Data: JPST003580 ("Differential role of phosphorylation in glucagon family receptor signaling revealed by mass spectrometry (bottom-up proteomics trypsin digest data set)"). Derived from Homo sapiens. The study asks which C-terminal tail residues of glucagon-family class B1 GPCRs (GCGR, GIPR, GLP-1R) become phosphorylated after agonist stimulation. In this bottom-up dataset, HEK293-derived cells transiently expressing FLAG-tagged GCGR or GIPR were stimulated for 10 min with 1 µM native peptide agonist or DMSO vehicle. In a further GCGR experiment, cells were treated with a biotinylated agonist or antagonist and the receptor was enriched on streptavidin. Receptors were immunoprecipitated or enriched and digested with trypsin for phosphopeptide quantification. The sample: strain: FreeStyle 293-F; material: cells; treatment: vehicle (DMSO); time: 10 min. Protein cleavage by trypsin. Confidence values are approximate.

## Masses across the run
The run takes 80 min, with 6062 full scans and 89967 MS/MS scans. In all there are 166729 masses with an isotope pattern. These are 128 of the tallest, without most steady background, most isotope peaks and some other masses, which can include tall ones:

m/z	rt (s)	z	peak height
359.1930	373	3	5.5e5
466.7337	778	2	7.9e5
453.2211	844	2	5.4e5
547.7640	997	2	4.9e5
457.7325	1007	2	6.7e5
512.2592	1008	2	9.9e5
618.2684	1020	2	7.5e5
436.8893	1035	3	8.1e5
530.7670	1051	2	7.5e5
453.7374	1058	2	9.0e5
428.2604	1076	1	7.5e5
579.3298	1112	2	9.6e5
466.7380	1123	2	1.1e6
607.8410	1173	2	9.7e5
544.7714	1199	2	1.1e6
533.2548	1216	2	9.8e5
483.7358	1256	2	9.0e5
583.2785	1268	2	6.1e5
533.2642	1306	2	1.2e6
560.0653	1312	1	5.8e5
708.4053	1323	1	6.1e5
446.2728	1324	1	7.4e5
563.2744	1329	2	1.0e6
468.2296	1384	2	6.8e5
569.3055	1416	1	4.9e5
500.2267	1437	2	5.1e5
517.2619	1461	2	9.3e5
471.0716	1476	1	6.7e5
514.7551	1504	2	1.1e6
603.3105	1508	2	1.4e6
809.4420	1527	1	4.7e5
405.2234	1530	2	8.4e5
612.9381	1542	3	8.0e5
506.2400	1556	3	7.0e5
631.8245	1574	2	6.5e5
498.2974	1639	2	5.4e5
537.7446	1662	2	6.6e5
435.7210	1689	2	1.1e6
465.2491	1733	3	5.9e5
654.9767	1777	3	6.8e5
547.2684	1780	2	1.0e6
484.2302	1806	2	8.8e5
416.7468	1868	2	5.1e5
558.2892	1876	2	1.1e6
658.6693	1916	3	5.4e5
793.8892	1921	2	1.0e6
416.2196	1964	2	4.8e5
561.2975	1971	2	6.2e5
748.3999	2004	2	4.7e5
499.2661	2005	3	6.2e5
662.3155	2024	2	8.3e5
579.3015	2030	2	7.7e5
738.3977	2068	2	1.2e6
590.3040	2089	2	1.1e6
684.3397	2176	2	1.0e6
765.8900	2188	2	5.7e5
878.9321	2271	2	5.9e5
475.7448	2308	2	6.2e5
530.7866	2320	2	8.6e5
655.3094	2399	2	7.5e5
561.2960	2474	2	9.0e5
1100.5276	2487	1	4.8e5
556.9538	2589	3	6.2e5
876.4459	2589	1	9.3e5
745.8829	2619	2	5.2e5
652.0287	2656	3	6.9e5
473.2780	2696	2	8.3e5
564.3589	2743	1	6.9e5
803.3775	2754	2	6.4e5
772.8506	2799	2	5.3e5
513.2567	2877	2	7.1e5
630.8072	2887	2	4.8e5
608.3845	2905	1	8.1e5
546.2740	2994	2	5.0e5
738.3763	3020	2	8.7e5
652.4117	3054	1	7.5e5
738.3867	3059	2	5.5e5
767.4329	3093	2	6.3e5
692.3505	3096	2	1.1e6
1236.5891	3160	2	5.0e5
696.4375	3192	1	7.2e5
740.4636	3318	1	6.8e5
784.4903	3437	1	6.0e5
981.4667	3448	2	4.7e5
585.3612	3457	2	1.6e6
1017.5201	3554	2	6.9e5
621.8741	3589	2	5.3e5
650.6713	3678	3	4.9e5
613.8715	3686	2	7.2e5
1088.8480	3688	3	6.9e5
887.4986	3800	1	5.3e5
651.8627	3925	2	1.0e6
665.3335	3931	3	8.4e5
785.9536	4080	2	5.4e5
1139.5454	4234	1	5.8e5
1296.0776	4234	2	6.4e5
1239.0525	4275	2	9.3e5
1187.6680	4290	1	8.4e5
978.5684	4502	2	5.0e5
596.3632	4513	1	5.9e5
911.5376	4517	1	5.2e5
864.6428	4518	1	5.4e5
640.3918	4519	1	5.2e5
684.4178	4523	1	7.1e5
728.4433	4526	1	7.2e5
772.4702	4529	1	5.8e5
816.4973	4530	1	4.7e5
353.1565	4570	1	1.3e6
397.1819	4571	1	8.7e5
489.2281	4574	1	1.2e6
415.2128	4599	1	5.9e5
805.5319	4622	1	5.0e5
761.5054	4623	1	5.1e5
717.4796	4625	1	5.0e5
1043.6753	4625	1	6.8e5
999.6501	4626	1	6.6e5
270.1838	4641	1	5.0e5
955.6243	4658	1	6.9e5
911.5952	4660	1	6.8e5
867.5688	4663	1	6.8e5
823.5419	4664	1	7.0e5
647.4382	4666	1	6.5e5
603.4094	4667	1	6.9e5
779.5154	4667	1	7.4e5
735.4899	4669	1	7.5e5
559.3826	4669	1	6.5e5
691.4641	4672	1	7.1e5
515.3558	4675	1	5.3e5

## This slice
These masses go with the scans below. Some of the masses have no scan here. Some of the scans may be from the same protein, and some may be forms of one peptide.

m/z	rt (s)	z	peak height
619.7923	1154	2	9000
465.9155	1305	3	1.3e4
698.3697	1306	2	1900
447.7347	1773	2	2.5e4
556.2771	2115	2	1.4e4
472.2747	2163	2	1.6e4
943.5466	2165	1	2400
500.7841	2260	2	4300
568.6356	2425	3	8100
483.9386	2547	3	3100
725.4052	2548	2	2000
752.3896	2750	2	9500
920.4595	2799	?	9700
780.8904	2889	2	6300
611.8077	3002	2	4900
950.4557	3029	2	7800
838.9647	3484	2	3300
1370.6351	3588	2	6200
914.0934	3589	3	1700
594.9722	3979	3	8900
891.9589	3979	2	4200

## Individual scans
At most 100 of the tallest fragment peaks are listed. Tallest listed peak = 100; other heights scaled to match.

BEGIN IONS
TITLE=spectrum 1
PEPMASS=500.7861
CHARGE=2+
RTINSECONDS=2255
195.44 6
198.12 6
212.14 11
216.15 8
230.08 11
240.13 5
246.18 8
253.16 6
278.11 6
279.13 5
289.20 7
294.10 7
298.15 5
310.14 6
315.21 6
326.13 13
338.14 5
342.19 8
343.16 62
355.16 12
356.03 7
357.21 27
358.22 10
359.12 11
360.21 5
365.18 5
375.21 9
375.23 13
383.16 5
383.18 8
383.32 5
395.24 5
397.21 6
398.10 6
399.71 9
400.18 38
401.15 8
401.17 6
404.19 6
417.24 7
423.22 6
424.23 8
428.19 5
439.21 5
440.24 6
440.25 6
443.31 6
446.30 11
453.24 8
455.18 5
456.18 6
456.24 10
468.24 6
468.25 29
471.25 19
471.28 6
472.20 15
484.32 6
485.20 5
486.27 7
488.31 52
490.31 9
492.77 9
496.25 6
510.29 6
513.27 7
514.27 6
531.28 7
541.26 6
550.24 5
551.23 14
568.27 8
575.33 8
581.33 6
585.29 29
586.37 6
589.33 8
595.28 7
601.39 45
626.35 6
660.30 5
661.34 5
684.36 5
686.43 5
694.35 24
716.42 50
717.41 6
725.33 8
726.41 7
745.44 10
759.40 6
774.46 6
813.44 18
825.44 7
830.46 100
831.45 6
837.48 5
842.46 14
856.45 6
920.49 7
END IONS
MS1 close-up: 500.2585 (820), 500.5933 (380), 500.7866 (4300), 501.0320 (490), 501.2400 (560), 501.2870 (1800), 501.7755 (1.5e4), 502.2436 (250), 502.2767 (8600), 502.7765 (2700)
Possible identities:
1) [Carbamidomethyl]-INDIIEVK, 0.90
Fragment matches: y2 = 246.18, int. NDI = 343.16, y3-H2O = 357.21, y3 = 375.23, b3-NH3 = 383.16, b3 = 400.18, int. NDII = 456.24, int. DIIE = 471.25, y4-NH3 = 471.28, y4 = 488.31, b4 = 513.27, y5 = 601.39, b5 = 626.35, y6 = 716.42, y7-NH3 = 813.44, y7 = 830.46

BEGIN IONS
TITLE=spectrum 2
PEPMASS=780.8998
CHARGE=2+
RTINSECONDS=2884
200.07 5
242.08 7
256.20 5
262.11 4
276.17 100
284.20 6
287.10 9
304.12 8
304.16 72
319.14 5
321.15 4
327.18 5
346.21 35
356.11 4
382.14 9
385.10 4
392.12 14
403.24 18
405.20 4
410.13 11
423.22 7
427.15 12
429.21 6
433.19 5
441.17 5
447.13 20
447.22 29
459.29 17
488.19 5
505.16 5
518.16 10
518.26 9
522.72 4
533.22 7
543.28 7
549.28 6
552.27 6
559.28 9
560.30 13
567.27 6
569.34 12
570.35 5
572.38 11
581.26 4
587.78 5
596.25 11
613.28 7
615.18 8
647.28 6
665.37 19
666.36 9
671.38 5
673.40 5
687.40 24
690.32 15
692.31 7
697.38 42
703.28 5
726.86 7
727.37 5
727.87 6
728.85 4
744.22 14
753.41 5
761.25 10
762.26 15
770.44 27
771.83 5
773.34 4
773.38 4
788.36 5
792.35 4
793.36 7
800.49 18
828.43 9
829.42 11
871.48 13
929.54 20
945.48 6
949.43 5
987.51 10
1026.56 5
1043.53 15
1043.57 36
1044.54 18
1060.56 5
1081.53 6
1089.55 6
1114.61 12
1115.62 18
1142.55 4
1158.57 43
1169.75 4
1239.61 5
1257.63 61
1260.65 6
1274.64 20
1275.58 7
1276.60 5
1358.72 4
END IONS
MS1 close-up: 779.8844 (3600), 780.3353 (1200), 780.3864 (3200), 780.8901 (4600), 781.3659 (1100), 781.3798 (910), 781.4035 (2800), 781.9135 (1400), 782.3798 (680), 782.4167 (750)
Possible identities:
1) [Carbamidomethyl]-FVVDGDTPLIENGK, 0.65
Fragment matches: a2 = 276.17, b2 = 304.16, b3 = 403.24, y4-H2O = 429.21, y4 = 447.22, b4 = 518.26, y5-NH3 = 543.28, y5 = 560.30, y6 = 673.40, b6 = 690.32, y7-NH3 = 753.41, y7 = 770.44, b7-H2O = 773.34, y8 = 871.48, y10 = 1043.53, y10 isotope = 1044.54, y11 = 1158.57, y12-H2O = 1239.61, y12 = 1257.63

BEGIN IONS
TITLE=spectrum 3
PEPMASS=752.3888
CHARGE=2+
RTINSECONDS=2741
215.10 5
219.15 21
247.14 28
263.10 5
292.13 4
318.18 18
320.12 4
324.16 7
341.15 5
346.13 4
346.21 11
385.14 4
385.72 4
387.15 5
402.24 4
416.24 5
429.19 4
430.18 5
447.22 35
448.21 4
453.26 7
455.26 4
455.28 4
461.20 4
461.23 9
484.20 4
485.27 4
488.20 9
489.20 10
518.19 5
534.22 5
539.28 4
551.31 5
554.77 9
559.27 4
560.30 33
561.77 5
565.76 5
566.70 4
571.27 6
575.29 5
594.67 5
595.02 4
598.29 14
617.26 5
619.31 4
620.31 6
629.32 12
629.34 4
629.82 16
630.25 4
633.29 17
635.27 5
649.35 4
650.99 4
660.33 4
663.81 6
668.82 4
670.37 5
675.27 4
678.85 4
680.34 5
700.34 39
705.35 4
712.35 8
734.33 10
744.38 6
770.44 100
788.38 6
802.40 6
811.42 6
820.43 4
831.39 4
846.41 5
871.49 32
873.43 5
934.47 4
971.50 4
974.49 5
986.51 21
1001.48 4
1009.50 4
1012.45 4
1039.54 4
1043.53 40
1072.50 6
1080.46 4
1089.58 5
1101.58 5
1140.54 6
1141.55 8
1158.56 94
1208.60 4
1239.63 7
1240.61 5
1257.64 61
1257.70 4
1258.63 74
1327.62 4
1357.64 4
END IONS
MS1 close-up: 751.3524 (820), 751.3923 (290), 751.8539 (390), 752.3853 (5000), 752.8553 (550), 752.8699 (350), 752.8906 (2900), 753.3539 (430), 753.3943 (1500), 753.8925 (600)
Possible identities:
1) FVVDGDTPLIENGK, 0.99
Fragment matches: int. VD = 215.10, a2 = 219.15, b2 = 247.14, y3 = 318.18, b3 = 346.21, y7(2+) = 385.72, int. VDGD = 387.15, y4 = 447.22, b4 = 461.23, y5 = 560.30, y11-NH3(2+) = 571.27, y12-H2O(2+) = 620.31, y12(2+) = 629.32, y12(2+) isotope = 629.82, b6 = 633.29, y13(2+) = 678.85, b7 = 734.33, y7 = 770.44, b8 = 831.39, y8 = 871.49, y9 = 986.51, b10-H2O = 1039.54, y10 = 1043.53, y11-H2O = 1140.54, y11 = 1158.56, y12-H2O = 1239.63, y12-NH3 = 1240.61, y12 = 1257.64, y12 isotope = 1258.63

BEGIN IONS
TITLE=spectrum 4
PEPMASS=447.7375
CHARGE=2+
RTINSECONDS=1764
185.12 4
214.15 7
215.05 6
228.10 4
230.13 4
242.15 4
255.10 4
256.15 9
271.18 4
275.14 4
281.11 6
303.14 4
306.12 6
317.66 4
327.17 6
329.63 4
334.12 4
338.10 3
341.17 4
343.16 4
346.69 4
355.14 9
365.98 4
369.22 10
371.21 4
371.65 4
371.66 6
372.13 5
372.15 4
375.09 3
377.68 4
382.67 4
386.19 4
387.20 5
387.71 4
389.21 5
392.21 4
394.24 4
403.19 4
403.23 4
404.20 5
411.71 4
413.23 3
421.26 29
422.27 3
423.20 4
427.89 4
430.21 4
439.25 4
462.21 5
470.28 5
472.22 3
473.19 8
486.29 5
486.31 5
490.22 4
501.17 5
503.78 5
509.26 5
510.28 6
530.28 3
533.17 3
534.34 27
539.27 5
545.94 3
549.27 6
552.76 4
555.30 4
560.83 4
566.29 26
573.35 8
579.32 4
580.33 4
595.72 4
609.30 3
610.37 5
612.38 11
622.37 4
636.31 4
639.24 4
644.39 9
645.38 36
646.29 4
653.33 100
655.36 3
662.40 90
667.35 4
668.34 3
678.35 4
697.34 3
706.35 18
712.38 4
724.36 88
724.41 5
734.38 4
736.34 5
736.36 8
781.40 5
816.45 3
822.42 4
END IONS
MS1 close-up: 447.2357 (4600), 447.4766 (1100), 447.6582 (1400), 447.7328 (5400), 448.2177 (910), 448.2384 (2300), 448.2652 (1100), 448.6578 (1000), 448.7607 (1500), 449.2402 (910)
Possible identities:
1) [Carbamidomethyl]-LASYLDR, 0.30
Fragment matches: a2 = 214.15, b2 = 242.15, y4-NH3(2+) = 275.14, y5(2+) = 327.17, y3 = 403.23, y4-NH3 = 549.27, y4 = 566.29, y5 = 653.33, y6-H2O = 706.35, y6 = 724.36

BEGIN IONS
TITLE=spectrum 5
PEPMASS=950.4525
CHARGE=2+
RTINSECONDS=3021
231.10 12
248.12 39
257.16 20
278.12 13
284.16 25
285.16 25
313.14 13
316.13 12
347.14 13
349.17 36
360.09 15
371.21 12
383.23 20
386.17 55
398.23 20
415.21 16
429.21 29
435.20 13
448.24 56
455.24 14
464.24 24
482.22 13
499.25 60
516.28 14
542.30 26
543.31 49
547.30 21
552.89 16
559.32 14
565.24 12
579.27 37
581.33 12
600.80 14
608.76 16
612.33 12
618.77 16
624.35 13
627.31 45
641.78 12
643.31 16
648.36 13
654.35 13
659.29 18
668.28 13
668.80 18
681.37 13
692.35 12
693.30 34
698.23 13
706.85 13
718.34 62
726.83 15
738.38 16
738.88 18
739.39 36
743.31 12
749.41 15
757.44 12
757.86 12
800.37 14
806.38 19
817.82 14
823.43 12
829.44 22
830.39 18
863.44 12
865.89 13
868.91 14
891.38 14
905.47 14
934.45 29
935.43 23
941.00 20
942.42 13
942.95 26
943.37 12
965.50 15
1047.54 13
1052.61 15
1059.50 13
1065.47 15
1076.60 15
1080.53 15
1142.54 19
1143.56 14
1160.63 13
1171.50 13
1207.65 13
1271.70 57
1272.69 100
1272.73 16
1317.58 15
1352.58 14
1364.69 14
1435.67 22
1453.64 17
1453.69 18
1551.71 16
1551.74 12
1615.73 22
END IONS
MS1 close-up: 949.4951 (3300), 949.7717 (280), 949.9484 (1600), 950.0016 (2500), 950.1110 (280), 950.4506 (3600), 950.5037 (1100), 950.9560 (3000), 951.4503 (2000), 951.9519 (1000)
Possible identities:
1) YWSQQIEESTTVVTTQ, 0.99
Fragment matches: y2-NH3 = 231.10, y2 = 248.12, y3 = 349.17, y4 = 448.24, y5 = 547.30, b4 = 565.24, y6 = 648.36, b5 = 693.30, y7 = 749.41, b6 = 806.38, b7 = 935.43, b13 = 1551.74

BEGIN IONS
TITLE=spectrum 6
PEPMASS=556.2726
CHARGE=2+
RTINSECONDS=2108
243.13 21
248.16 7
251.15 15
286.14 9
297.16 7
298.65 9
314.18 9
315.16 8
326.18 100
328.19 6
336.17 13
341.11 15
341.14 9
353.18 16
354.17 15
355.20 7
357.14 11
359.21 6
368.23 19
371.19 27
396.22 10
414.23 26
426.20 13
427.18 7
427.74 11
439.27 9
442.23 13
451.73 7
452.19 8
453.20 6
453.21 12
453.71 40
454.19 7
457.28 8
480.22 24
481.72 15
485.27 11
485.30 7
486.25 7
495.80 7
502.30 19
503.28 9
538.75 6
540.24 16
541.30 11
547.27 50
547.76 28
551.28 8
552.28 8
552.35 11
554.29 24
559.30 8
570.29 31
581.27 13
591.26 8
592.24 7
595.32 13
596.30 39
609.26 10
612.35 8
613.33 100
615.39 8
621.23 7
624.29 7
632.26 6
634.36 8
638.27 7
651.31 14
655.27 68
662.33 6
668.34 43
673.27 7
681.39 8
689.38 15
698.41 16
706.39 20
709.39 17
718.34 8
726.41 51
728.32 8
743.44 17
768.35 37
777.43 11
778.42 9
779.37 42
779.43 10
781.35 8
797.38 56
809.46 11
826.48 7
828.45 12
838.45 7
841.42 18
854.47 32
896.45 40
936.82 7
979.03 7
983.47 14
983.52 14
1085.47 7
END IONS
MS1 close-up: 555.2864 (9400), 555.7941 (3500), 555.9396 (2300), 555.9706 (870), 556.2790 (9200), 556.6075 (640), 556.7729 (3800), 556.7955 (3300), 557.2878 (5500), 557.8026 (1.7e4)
Possible identities:
1) QSVENDIHGL, 0.99
Fragment matches: b3-H2O = 297.16, b3 = 315.16, y3 = 326.18, b4-H2O = 426.20, b4-NH3 = 427.18, y4 = 439.27, b8-H2O(2+) = 453.21, b8-NH3(2+) = 453.71, int. NDIH = 480.22, b9-H2O(2+) = 481.72, b5-H2O = 540.24, prec-H2O(2+) = 547.27, prec-NH3(2+) = 547.76, y5 = 554.29, y6-NH3 = 651.31, b6-H2O = 655.27, y6 = 668.34, b6 = 673.27, b7-H2O = 768.35, y7-H2O = 779.37, y7 = 797.38, y8 = 896.45, y9 = 983.47

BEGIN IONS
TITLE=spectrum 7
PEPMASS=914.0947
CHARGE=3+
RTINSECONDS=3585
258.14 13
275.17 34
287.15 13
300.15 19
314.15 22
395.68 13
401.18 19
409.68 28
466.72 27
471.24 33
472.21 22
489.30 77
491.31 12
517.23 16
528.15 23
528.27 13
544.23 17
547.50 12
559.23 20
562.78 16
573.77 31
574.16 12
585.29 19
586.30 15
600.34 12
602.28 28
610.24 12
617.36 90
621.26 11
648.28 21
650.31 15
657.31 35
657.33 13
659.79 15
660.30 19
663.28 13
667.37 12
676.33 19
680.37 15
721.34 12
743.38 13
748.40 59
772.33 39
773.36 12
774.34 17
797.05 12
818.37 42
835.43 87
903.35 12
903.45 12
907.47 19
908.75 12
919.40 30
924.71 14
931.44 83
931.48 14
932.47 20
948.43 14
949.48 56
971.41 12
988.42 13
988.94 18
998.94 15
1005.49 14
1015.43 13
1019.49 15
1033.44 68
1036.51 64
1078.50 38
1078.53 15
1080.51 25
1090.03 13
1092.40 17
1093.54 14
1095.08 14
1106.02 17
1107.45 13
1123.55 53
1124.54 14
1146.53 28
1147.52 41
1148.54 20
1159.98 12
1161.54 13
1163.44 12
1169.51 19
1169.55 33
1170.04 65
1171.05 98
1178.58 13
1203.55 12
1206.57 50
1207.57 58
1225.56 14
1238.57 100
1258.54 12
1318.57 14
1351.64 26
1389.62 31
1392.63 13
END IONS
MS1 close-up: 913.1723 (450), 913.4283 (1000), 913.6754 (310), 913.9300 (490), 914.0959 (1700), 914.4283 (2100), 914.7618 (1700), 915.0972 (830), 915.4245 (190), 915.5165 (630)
Possible identities:
1) LLEDGEDFNLGDALDSSNSMQTIQK, 0.99
Fragment matches: y2-NH3 = 258.14, y2 = 275.17, y8-NH3(2+) = 466.72, b4 = 471.24, y4 = 489.30, b5 = 528.27, y5-NH3 = 600.34, y5 = 617.36, b6 = 657.31, y12(2+) = 676.33, y6 = 748.40, b7 = 772.33, y7 = 835.43, b8 = 919.40, y8 = 949.48, b9-H2O = 1015.43, b9 = 1033.44, y9 = 1036.51, y10 = 1123.55, b10 = 1146.53, b11 = 1203.55, y11 = 1238.57, b12 = 1318.57, y12 = 1351.64, b13 = 1389.62

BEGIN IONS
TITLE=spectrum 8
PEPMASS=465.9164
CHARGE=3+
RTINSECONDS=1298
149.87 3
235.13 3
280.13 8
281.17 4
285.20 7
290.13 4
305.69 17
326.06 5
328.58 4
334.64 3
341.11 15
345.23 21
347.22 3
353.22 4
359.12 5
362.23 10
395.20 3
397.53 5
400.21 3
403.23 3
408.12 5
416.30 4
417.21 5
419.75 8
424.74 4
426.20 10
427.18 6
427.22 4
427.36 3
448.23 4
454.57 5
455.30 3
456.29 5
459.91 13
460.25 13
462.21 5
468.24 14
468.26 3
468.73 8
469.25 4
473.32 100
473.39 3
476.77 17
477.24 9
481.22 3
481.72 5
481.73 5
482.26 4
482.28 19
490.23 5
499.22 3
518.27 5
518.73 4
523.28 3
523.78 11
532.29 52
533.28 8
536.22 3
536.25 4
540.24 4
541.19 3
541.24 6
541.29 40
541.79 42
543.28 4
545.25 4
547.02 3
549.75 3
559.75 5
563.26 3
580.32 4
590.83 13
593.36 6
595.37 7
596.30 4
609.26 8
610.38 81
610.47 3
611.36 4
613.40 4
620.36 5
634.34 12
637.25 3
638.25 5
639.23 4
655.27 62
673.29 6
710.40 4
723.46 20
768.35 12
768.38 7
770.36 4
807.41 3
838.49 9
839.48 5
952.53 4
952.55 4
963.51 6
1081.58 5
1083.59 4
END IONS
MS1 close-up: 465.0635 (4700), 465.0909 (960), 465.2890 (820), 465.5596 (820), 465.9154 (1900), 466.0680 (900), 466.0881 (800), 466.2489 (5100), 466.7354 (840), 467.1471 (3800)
Compared with scan 6, the neutral mass is about 284.20 Da heavier. The peaks in common include that scan's b6. Shifted by that mass: that scan's y3 to 610.38 (y5 here), y4 to 723.46 (y6 here), y5 to 838.49 (y7 here), y6 to 952.53 (y8 here), y7 to 1081.58 (y9 here).
Possible identities:
1) QSVENDIHGLRK, 0.99
Fragment matches: y2-H2O = 285.20, y5(2+) = 305.69, int. END-H2O = 341.11, int. END = 359.12, y6(2+) = 362.23, y3 = 416.30, y7(2+) = 419.75, b4-H2O = 426.20, b4-NH3 = 427.18, y4-NH3 = 456.29, prec-H2O(3+) = 459.91, prec-NH3(3+) = 460.25, b8(2+) = 462.21, y8-NH3(2+) = 468.26, y4 = 473.32, y8(2+) = 476.77, b9-H2O(2+) = 481.72, y9-H2O(2+) = 532.29, b5-H2O = 540.24, y9(2+) = 541.29, y9(2+) isotope = 541.79, y10(2+) = 590.83, y5 = 610.38, y11(2+) = 634.34, b6-H2O = 655.27, b6 = 673.29, y6 = 723.46, b7-H2O = 768.35, y7 = 838.49, y8 = 952.53, y9 = 1081.58

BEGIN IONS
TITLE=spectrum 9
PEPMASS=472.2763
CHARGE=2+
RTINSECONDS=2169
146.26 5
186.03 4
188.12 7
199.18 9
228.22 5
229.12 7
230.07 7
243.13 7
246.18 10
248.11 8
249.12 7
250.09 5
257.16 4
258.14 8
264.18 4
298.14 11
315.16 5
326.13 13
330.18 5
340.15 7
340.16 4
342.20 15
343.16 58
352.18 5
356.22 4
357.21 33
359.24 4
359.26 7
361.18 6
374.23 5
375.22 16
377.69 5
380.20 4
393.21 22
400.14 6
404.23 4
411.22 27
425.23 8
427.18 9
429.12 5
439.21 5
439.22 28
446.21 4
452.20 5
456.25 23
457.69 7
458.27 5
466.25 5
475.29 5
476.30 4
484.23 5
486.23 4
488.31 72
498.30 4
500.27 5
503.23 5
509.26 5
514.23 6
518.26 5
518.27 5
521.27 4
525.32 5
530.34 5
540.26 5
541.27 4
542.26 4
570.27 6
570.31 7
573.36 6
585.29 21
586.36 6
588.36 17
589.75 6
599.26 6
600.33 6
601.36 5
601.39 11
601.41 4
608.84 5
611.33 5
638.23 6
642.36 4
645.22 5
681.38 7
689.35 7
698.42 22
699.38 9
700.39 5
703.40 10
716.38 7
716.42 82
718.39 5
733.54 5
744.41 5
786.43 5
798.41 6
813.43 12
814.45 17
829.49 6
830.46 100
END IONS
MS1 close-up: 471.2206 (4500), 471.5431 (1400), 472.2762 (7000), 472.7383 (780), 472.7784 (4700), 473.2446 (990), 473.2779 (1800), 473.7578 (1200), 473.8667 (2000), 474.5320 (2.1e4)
Compared with scan 1, the neutral mass is about 57.02 Da lighter. Recurring here: that scan's y2, y3, y4, y5, y6 and y7. Moved by the same mass: scan 1's b3 to 343.16, b4 to 456.25.
Possible identities:
1) INDIIEVK, 0.99
Fragment matches: int. DI = 229.12, y2 = 246.18, a3 = 315.16, b3-NH3 = 326.13, int. DII = 342.20, b3 = 343.16, int. IIE = 356.22, y3-H2O = 357.21, y3 = 375.22, b4-NH3 = 439.22, b4 = 456.25, y4 = 488.31, y5 = 601.39, y6-H2O = 698.42, y6 = 716.42, y7-NH3 = 813.43, y7 = 830.46

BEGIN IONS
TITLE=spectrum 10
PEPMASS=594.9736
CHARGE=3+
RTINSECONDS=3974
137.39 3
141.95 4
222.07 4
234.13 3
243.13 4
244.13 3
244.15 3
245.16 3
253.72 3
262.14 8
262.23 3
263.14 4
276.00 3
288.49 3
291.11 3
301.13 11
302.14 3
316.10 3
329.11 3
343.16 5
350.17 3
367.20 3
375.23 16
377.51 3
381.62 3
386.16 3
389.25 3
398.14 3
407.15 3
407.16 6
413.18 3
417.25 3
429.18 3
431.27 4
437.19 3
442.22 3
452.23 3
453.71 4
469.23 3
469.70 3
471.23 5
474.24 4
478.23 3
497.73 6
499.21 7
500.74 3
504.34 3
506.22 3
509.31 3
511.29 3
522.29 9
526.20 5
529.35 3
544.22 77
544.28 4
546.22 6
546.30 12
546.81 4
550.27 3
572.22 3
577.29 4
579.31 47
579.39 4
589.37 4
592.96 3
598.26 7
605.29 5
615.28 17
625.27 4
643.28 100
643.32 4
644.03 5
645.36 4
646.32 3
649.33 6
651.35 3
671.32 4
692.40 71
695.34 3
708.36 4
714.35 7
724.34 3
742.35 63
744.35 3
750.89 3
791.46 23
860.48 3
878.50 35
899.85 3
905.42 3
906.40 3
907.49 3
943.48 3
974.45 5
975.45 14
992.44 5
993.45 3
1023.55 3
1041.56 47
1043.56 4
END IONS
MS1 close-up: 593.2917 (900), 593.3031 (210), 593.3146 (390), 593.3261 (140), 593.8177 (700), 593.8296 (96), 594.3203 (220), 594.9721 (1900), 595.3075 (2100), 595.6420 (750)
Possible identities:
1) HYAGDVVYSVIGFIDK, 0.99
Fragment matches: y2-H2O = 244.13, y2 = 262.14, int. VY = 263.14, b2 = 301.13, int. AGDV = 343.16, y3 = 375.23, int. VIGF = 417.25, int. IGFI = 431.27, y4 = 522.29, b5-H2O = 526.20, b5 = 544.22, y5 = 579.31, a6 = 615.28, b6-H2O = 625.27, b6 = 643.28, y6 = 692.40, a7 = 714.35, b7-H2O = 724.34, b7 = 742.35, y7 = 791.46, y8-H2O = 860.48, y8 = 878.50, b8 = 905.42, b9 = 992.44, y9-H2O = 1023.55, y9 = 1041.56

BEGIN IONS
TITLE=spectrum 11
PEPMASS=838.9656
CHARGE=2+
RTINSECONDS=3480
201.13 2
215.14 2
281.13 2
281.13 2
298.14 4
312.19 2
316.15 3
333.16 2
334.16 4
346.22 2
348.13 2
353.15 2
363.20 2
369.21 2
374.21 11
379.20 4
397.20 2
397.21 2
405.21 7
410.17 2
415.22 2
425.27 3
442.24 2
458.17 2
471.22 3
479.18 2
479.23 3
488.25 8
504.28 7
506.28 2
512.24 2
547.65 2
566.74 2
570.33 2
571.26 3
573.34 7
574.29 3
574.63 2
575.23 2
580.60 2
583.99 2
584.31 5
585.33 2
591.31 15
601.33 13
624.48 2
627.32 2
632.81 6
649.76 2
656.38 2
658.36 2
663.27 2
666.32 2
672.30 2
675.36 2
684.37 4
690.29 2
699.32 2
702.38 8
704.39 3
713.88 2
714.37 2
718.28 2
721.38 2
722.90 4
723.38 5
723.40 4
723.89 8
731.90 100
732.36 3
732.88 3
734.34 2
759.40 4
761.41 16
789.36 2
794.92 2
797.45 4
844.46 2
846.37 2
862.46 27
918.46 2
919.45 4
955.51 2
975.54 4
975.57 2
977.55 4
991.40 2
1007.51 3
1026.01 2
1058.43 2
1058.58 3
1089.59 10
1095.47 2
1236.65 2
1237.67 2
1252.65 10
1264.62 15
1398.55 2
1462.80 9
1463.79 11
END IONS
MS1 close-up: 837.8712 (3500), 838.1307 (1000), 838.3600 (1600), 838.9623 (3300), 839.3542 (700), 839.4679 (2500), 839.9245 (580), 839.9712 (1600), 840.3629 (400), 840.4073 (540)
Possible identities:
1) TIPLYNLTGLSVSNGK, 0.99
Fragment matches: b2 = 215.14, b3 = 312.19, int. PLY = 374.21, y4 = 405.21, b4 = 425.27, int. PLYN = 488.25, y5 = 504.28, b5-H2O = 570.33, y6 = 591.31, int. PLYNL = 601.33, b6-H2O = 684.37, b6 = 702.38, y7 = 704.39, y14-H2O(2+) = 722.90, y14-NH3(2+) = 723.38, y14-H2O(2+) isotope = 723.40, y14(2+) = 731.90, y8 = 761.41, b7-H2O = 797.45, y9 = 862.46, y10 = 975.54, y11 = 1089.59, y12 = 1252.65, y14 = 1462.80, y14 isotope = 1463.79

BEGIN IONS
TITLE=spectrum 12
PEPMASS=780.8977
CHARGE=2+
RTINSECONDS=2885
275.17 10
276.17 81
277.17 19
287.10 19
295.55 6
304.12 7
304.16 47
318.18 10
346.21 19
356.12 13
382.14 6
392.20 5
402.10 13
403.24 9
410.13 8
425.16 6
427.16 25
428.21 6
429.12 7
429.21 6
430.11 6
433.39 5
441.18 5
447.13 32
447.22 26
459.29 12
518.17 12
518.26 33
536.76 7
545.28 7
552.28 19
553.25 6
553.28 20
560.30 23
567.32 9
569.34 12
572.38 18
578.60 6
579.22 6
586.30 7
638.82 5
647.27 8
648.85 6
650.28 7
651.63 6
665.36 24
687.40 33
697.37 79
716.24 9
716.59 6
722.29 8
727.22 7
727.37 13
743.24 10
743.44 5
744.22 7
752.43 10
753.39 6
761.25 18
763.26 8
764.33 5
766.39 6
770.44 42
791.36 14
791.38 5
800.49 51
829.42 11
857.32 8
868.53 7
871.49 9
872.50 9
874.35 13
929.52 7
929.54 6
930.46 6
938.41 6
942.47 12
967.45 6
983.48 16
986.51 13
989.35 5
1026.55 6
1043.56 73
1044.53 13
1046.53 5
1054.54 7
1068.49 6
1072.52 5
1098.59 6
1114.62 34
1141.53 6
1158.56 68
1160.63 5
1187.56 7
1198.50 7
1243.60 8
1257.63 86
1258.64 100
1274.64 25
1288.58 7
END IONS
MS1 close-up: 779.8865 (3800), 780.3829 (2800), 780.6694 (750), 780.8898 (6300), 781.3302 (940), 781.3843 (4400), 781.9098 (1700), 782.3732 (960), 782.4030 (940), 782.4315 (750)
Relative to scan 3, this peptide measures about 57.02 Da heavier. The peaks in common include that scan's y3, y4, y5, y7, y8, y9, y11 and y12. Moved by the same mass: that scan's b2 to 304.16, b3 to 403.24, b4 to 518.26, b7 to 791.36.
Possible identities:
1) [Carbamidomethyl]-FVVDGDTPLIENGK, 0.75
Fragment matches: a2 = 276.17, b2 = 304.16, y3 = 318.18, b3 = 403.24, y4-H2O = 429.21, y4 = 447.22, b4 = 518.26, y5 = 560.30, int. PLIEN = 567.32, y7-H2O = 752.43, y7 = 770.44, b7 = 791.36, y8 = 871.49, y8 isotope = 872.50, b9-H2O = 983.48, y9 = 986.51, y11-NH3 = 1141.53, y11 = 1158.56, y12 = 1257.63, y12 isotope = 1258.64

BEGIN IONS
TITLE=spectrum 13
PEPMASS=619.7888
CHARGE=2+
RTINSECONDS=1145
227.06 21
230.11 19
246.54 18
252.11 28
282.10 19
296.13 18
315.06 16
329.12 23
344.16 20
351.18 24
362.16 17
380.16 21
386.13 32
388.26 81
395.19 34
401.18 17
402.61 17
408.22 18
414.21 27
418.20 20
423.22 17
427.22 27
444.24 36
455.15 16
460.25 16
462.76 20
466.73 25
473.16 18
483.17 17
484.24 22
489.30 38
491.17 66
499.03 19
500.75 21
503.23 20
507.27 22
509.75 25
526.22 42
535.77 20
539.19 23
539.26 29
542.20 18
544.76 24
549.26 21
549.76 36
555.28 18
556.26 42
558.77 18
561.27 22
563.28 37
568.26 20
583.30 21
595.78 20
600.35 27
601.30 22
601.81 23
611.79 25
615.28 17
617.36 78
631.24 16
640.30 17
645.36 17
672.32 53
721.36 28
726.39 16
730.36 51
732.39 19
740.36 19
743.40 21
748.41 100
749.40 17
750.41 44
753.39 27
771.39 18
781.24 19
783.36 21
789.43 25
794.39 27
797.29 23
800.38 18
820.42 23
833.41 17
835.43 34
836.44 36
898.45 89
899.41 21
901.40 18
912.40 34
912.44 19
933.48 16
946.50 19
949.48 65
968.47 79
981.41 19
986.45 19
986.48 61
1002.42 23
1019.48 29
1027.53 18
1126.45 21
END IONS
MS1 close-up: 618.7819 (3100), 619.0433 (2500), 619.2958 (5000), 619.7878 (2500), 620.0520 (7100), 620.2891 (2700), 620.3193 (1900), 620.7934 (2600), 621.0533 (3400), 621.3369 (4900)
Compared with scan 7, the neutral mass is about 1501.70 Da lighter. Shared peaks include that scan's y4, y5, y6, y7 and y8.
Possible identities:
1) DSSNSMQTIQK, 0.99
Fragment matches: b4-H2O = 386.13, y3 = 388.26, y8-NH3(2+) = 466.73, b5-H2O = 473.16, y4 = 489.30, b5 = 491.17, y9-H2O(2+) = 509.75, y5 = 617.36, y6 = 748.41, y7 = 835.43, y8 = 949.48, y9-NH3 = 1019.48

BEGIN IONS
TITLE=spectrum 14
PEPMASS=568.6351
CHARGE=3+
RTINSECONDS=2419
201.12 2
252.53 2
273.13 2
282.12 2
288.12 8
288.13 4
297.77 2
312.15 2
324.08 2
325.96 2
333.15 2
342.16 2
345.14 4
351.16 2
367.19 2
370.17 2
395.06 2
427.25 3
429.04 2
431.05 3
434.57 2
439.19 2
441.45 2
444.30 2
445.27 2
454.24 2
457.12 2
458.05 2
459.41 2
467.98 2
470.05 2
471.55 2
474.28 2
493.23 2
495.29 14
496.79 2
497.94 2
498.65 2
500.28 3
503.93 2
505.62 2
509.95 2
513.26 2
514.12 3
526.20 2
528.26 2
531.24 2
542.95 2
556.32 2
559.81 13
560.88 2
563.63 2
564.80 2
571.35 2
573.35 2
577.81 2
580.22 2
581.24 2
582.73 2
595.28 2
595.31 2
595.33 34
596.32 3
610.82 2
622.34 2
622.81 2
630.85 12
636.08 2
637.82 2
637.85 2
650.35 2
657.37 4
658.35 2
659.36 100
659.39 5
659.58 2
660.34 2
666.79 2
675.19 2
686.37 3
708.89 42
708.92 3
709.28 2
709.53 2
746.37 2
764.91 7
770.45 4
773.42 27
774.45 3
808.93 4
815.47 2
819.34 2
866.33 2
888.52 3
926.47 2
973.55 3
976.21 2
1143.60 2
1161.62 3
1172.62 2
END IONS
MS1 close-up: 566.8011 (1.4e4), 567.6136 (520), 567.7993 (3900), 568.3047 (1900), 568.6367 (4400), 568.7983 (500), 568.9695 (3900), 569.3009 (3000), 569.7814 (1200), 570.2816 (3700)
Possible identities:
1) SAEVGAAETTLTELRR, 0.99
Fragment matches: b3 = 288.12, y3 = 444.30, y8(2+) = 495.29, int. TELR = 500.28, y4-NH3 = 556.32, y9(2+) = 559.81, y4 = 573.35, y10(2+) = 595.33, y11-NH3(2+) = 622.34, y11(2+) = 630.85, y12-H2O(2+) = 650.35, y5-NH3 = 657.37, y12(2+) = 659.36, y13(2+) = 708.89, y14-NH3(2+) = 764.91, y6-NH3 = 770.45, y14(2+) = 773.42, y15(2+) = 808.93, y7 = 888.52, y10-NH3 = 1172.62

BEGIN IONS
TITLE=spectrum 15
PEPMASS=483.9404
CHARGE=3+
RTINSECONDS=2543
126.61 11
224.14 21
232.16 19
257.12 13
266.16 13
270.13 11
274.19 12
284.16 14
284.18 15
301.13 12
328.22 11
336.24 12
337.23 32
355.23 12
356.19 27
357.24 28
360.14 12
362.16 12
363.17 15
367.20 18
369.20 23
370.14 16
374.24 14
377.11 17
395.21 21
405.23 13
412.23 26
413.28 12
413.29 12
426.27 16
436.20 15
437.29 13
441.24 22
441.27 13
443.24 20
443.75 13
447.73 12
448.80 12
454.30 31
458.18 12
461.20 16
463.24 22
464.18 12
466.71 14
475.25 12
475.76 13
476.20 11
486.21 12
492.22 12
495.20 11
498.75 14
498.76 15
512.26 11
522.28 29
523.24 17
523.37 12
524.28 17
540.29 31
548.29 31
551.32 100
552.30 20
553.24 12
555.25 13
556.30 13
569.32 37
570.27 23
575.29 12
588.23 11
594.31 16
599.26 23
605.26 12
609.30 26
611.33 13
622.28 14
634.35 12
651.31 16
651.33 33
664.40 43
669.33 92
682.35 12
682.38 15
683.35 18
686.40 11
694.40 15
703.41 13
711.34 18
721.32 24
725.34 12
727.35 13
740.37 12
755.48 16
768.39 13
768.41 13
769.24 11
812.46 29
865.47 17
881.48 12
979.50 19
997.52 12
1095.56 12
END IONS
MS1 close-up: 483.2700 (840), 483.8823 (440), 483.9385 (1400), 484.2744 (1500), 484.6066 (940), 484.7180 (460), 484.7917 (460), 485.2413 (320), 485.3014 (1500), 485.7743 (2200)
Possible identities:
1) QIIVDLVEQQHK, 0.99
Fragment matches: b2-H2O = 224.14, y2-H2O = 266.16, y2 = 284.18, b3-H2O = 337.23, b3 = 355.23, y3-NH3 = 395.21, y3 = 412.23, y7(2+) = 441.24, b4 = 454.30, y8(2+) = 498.76, y4-H2O = 522.28, y4 = 540.29, y9(2+) = 548.29, b5-H2O = 551.32, b5-NH3 = 552.30, b5 = 569.32, y5-H2O = 651.33, b6-H2O = 664.40, y5 = 669.33, y6 = 768.41, y7 = 881.48, y8-NH3 = 979.50, y9 = 1095.56

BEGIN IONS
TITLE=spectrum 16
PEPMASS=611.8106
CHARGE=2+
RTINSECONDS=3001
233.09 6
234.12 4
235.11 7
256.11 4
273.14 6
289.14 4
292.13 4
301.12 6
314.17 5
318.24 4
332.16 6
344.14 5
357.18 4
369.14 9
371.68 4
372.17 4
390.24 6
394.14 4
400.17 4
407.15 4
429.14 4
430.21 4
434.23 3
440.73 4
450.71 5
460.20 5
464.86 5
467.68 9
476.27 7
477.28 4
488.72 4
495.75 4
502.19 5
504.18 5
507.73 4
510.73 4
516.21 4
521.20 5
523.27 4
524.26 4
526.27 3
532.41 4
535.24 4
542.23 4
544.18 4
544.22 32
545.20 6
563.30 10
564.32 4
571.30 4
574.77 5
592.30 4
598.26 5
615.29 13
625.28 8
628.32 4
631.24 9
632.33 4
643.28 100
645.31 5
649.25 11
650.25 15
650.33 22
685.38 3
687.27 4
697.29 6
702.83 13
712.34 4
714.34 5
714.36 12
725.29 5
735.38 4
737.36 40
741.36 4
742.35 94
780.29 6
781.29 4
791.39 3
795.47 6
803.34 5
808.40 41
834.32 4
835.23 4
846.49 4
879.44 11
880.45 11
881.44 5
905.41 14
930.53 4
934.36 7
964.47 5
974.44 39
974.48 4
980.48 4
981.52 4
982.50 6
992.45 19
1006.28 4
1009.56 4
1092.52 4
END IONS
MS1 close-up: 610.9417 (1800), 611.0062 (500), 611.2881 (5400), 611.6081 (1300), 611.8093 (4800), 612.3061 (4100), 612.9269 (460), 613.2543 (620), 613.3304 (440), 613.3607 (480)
Against scan 10, this peptide measures about 560.29 Da lighter. Shared peaks include that scan's b2, b5, b6, b7, b8 and b9.
Possible identities:
1) HYAGDVVYSVI, 0.98
Fragment matches: a2 = 273.14, int. YAG = 292.13, b2 = 301.12, int. DVV = 314.17, b7(2+) = 371.68, b3 = 372.17, int. YAGD = 407.15, b5 = 544.22, a6 = 615.29, b6-H2O = 625.28, b6 = 643.28, a7 = 714.36, b7 = 742.35, b8 = 905.41, b9-H2O = 974.44, b9 = 992.45

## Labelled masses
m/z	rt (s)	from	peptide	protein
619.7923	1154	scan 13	DSSNSMQTIQK	KRT18 (or a close relative)
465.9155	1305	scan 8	QSVENDIHGLRK	KRT18 (or a close relative)
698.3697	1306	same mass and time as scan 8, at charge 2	QSVENDIHGLRK	KRT18 (or a close relative)
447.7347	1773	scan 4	[Carbamidomethyl]-LASYLDR (only a guess)	KRT18 (or a close relative), if the peptide is right
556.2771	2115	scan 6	QSVENDIHGL	KRT18 (or a close relative)
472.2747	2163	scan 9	INDIIEVK	MYO1D
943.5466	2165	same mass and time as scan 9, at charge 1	INDIIEVK	MYO1D
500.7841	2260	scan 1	[Carbamidomethyl]-INDIIEVK	MYO1D
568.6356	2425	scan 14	SAEVGAAETTLTELRR	KRT18 (or a close relative)
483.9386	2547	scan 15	QIIVDLVEQQHK	MYO1D
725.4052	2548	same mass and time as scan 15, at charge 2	QIIVDLVEQQHK	MYO1D
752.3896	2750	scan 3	FVVDGDTPLIENGK	MYO1D
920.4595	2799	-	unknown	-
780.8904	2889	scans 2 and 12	[Carbamidomethyl]-FVVDGDTPLIENGK (uncertain)	MYO1D, if the peptide is right
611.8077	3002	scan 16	HYAGDVVYSVI	MYO1D
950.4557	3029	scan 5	YWSQQIEESTTVVTTQ	KRT18 (or a close relative)
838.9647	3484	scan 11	TIPLYNLTGLSVSNGK	MYO1D
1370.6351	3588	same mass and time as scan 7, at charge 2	LLEDGEDFNLGDALDSSNSMQTIQK	KRT18 (or a close relative)
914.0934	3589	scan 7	LLEDGEDFNLGDALDSSNSMQTIQK	KRT18 (or a close relative)
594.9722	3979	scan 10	HYAGDVVYSVIGFIDK	MYO1D
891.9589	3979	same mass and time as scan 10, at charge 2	HYAGDVVYSVIGFIDK	MYO1D

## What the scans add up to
- Scans 1, 3, 9, 10, 11, 15 and 16: 6 peptides of Unconventional myosin-Id (MYO1D, O94832). These scans cover residues 282-295, 359-366, 439-450, 507-522 and 898-913 of its 1006 residues. Scans 2 and 12 may belong here too.
- Scans 5, 6, 7, 8, 13 and 14: 6 peptides of Keratin, type I cytoskeletal 18 (KRT18, P05783). These scans cover residues 176-187, 270-301 and 383-407 of its 430 residues. Scan 4 may belong here too.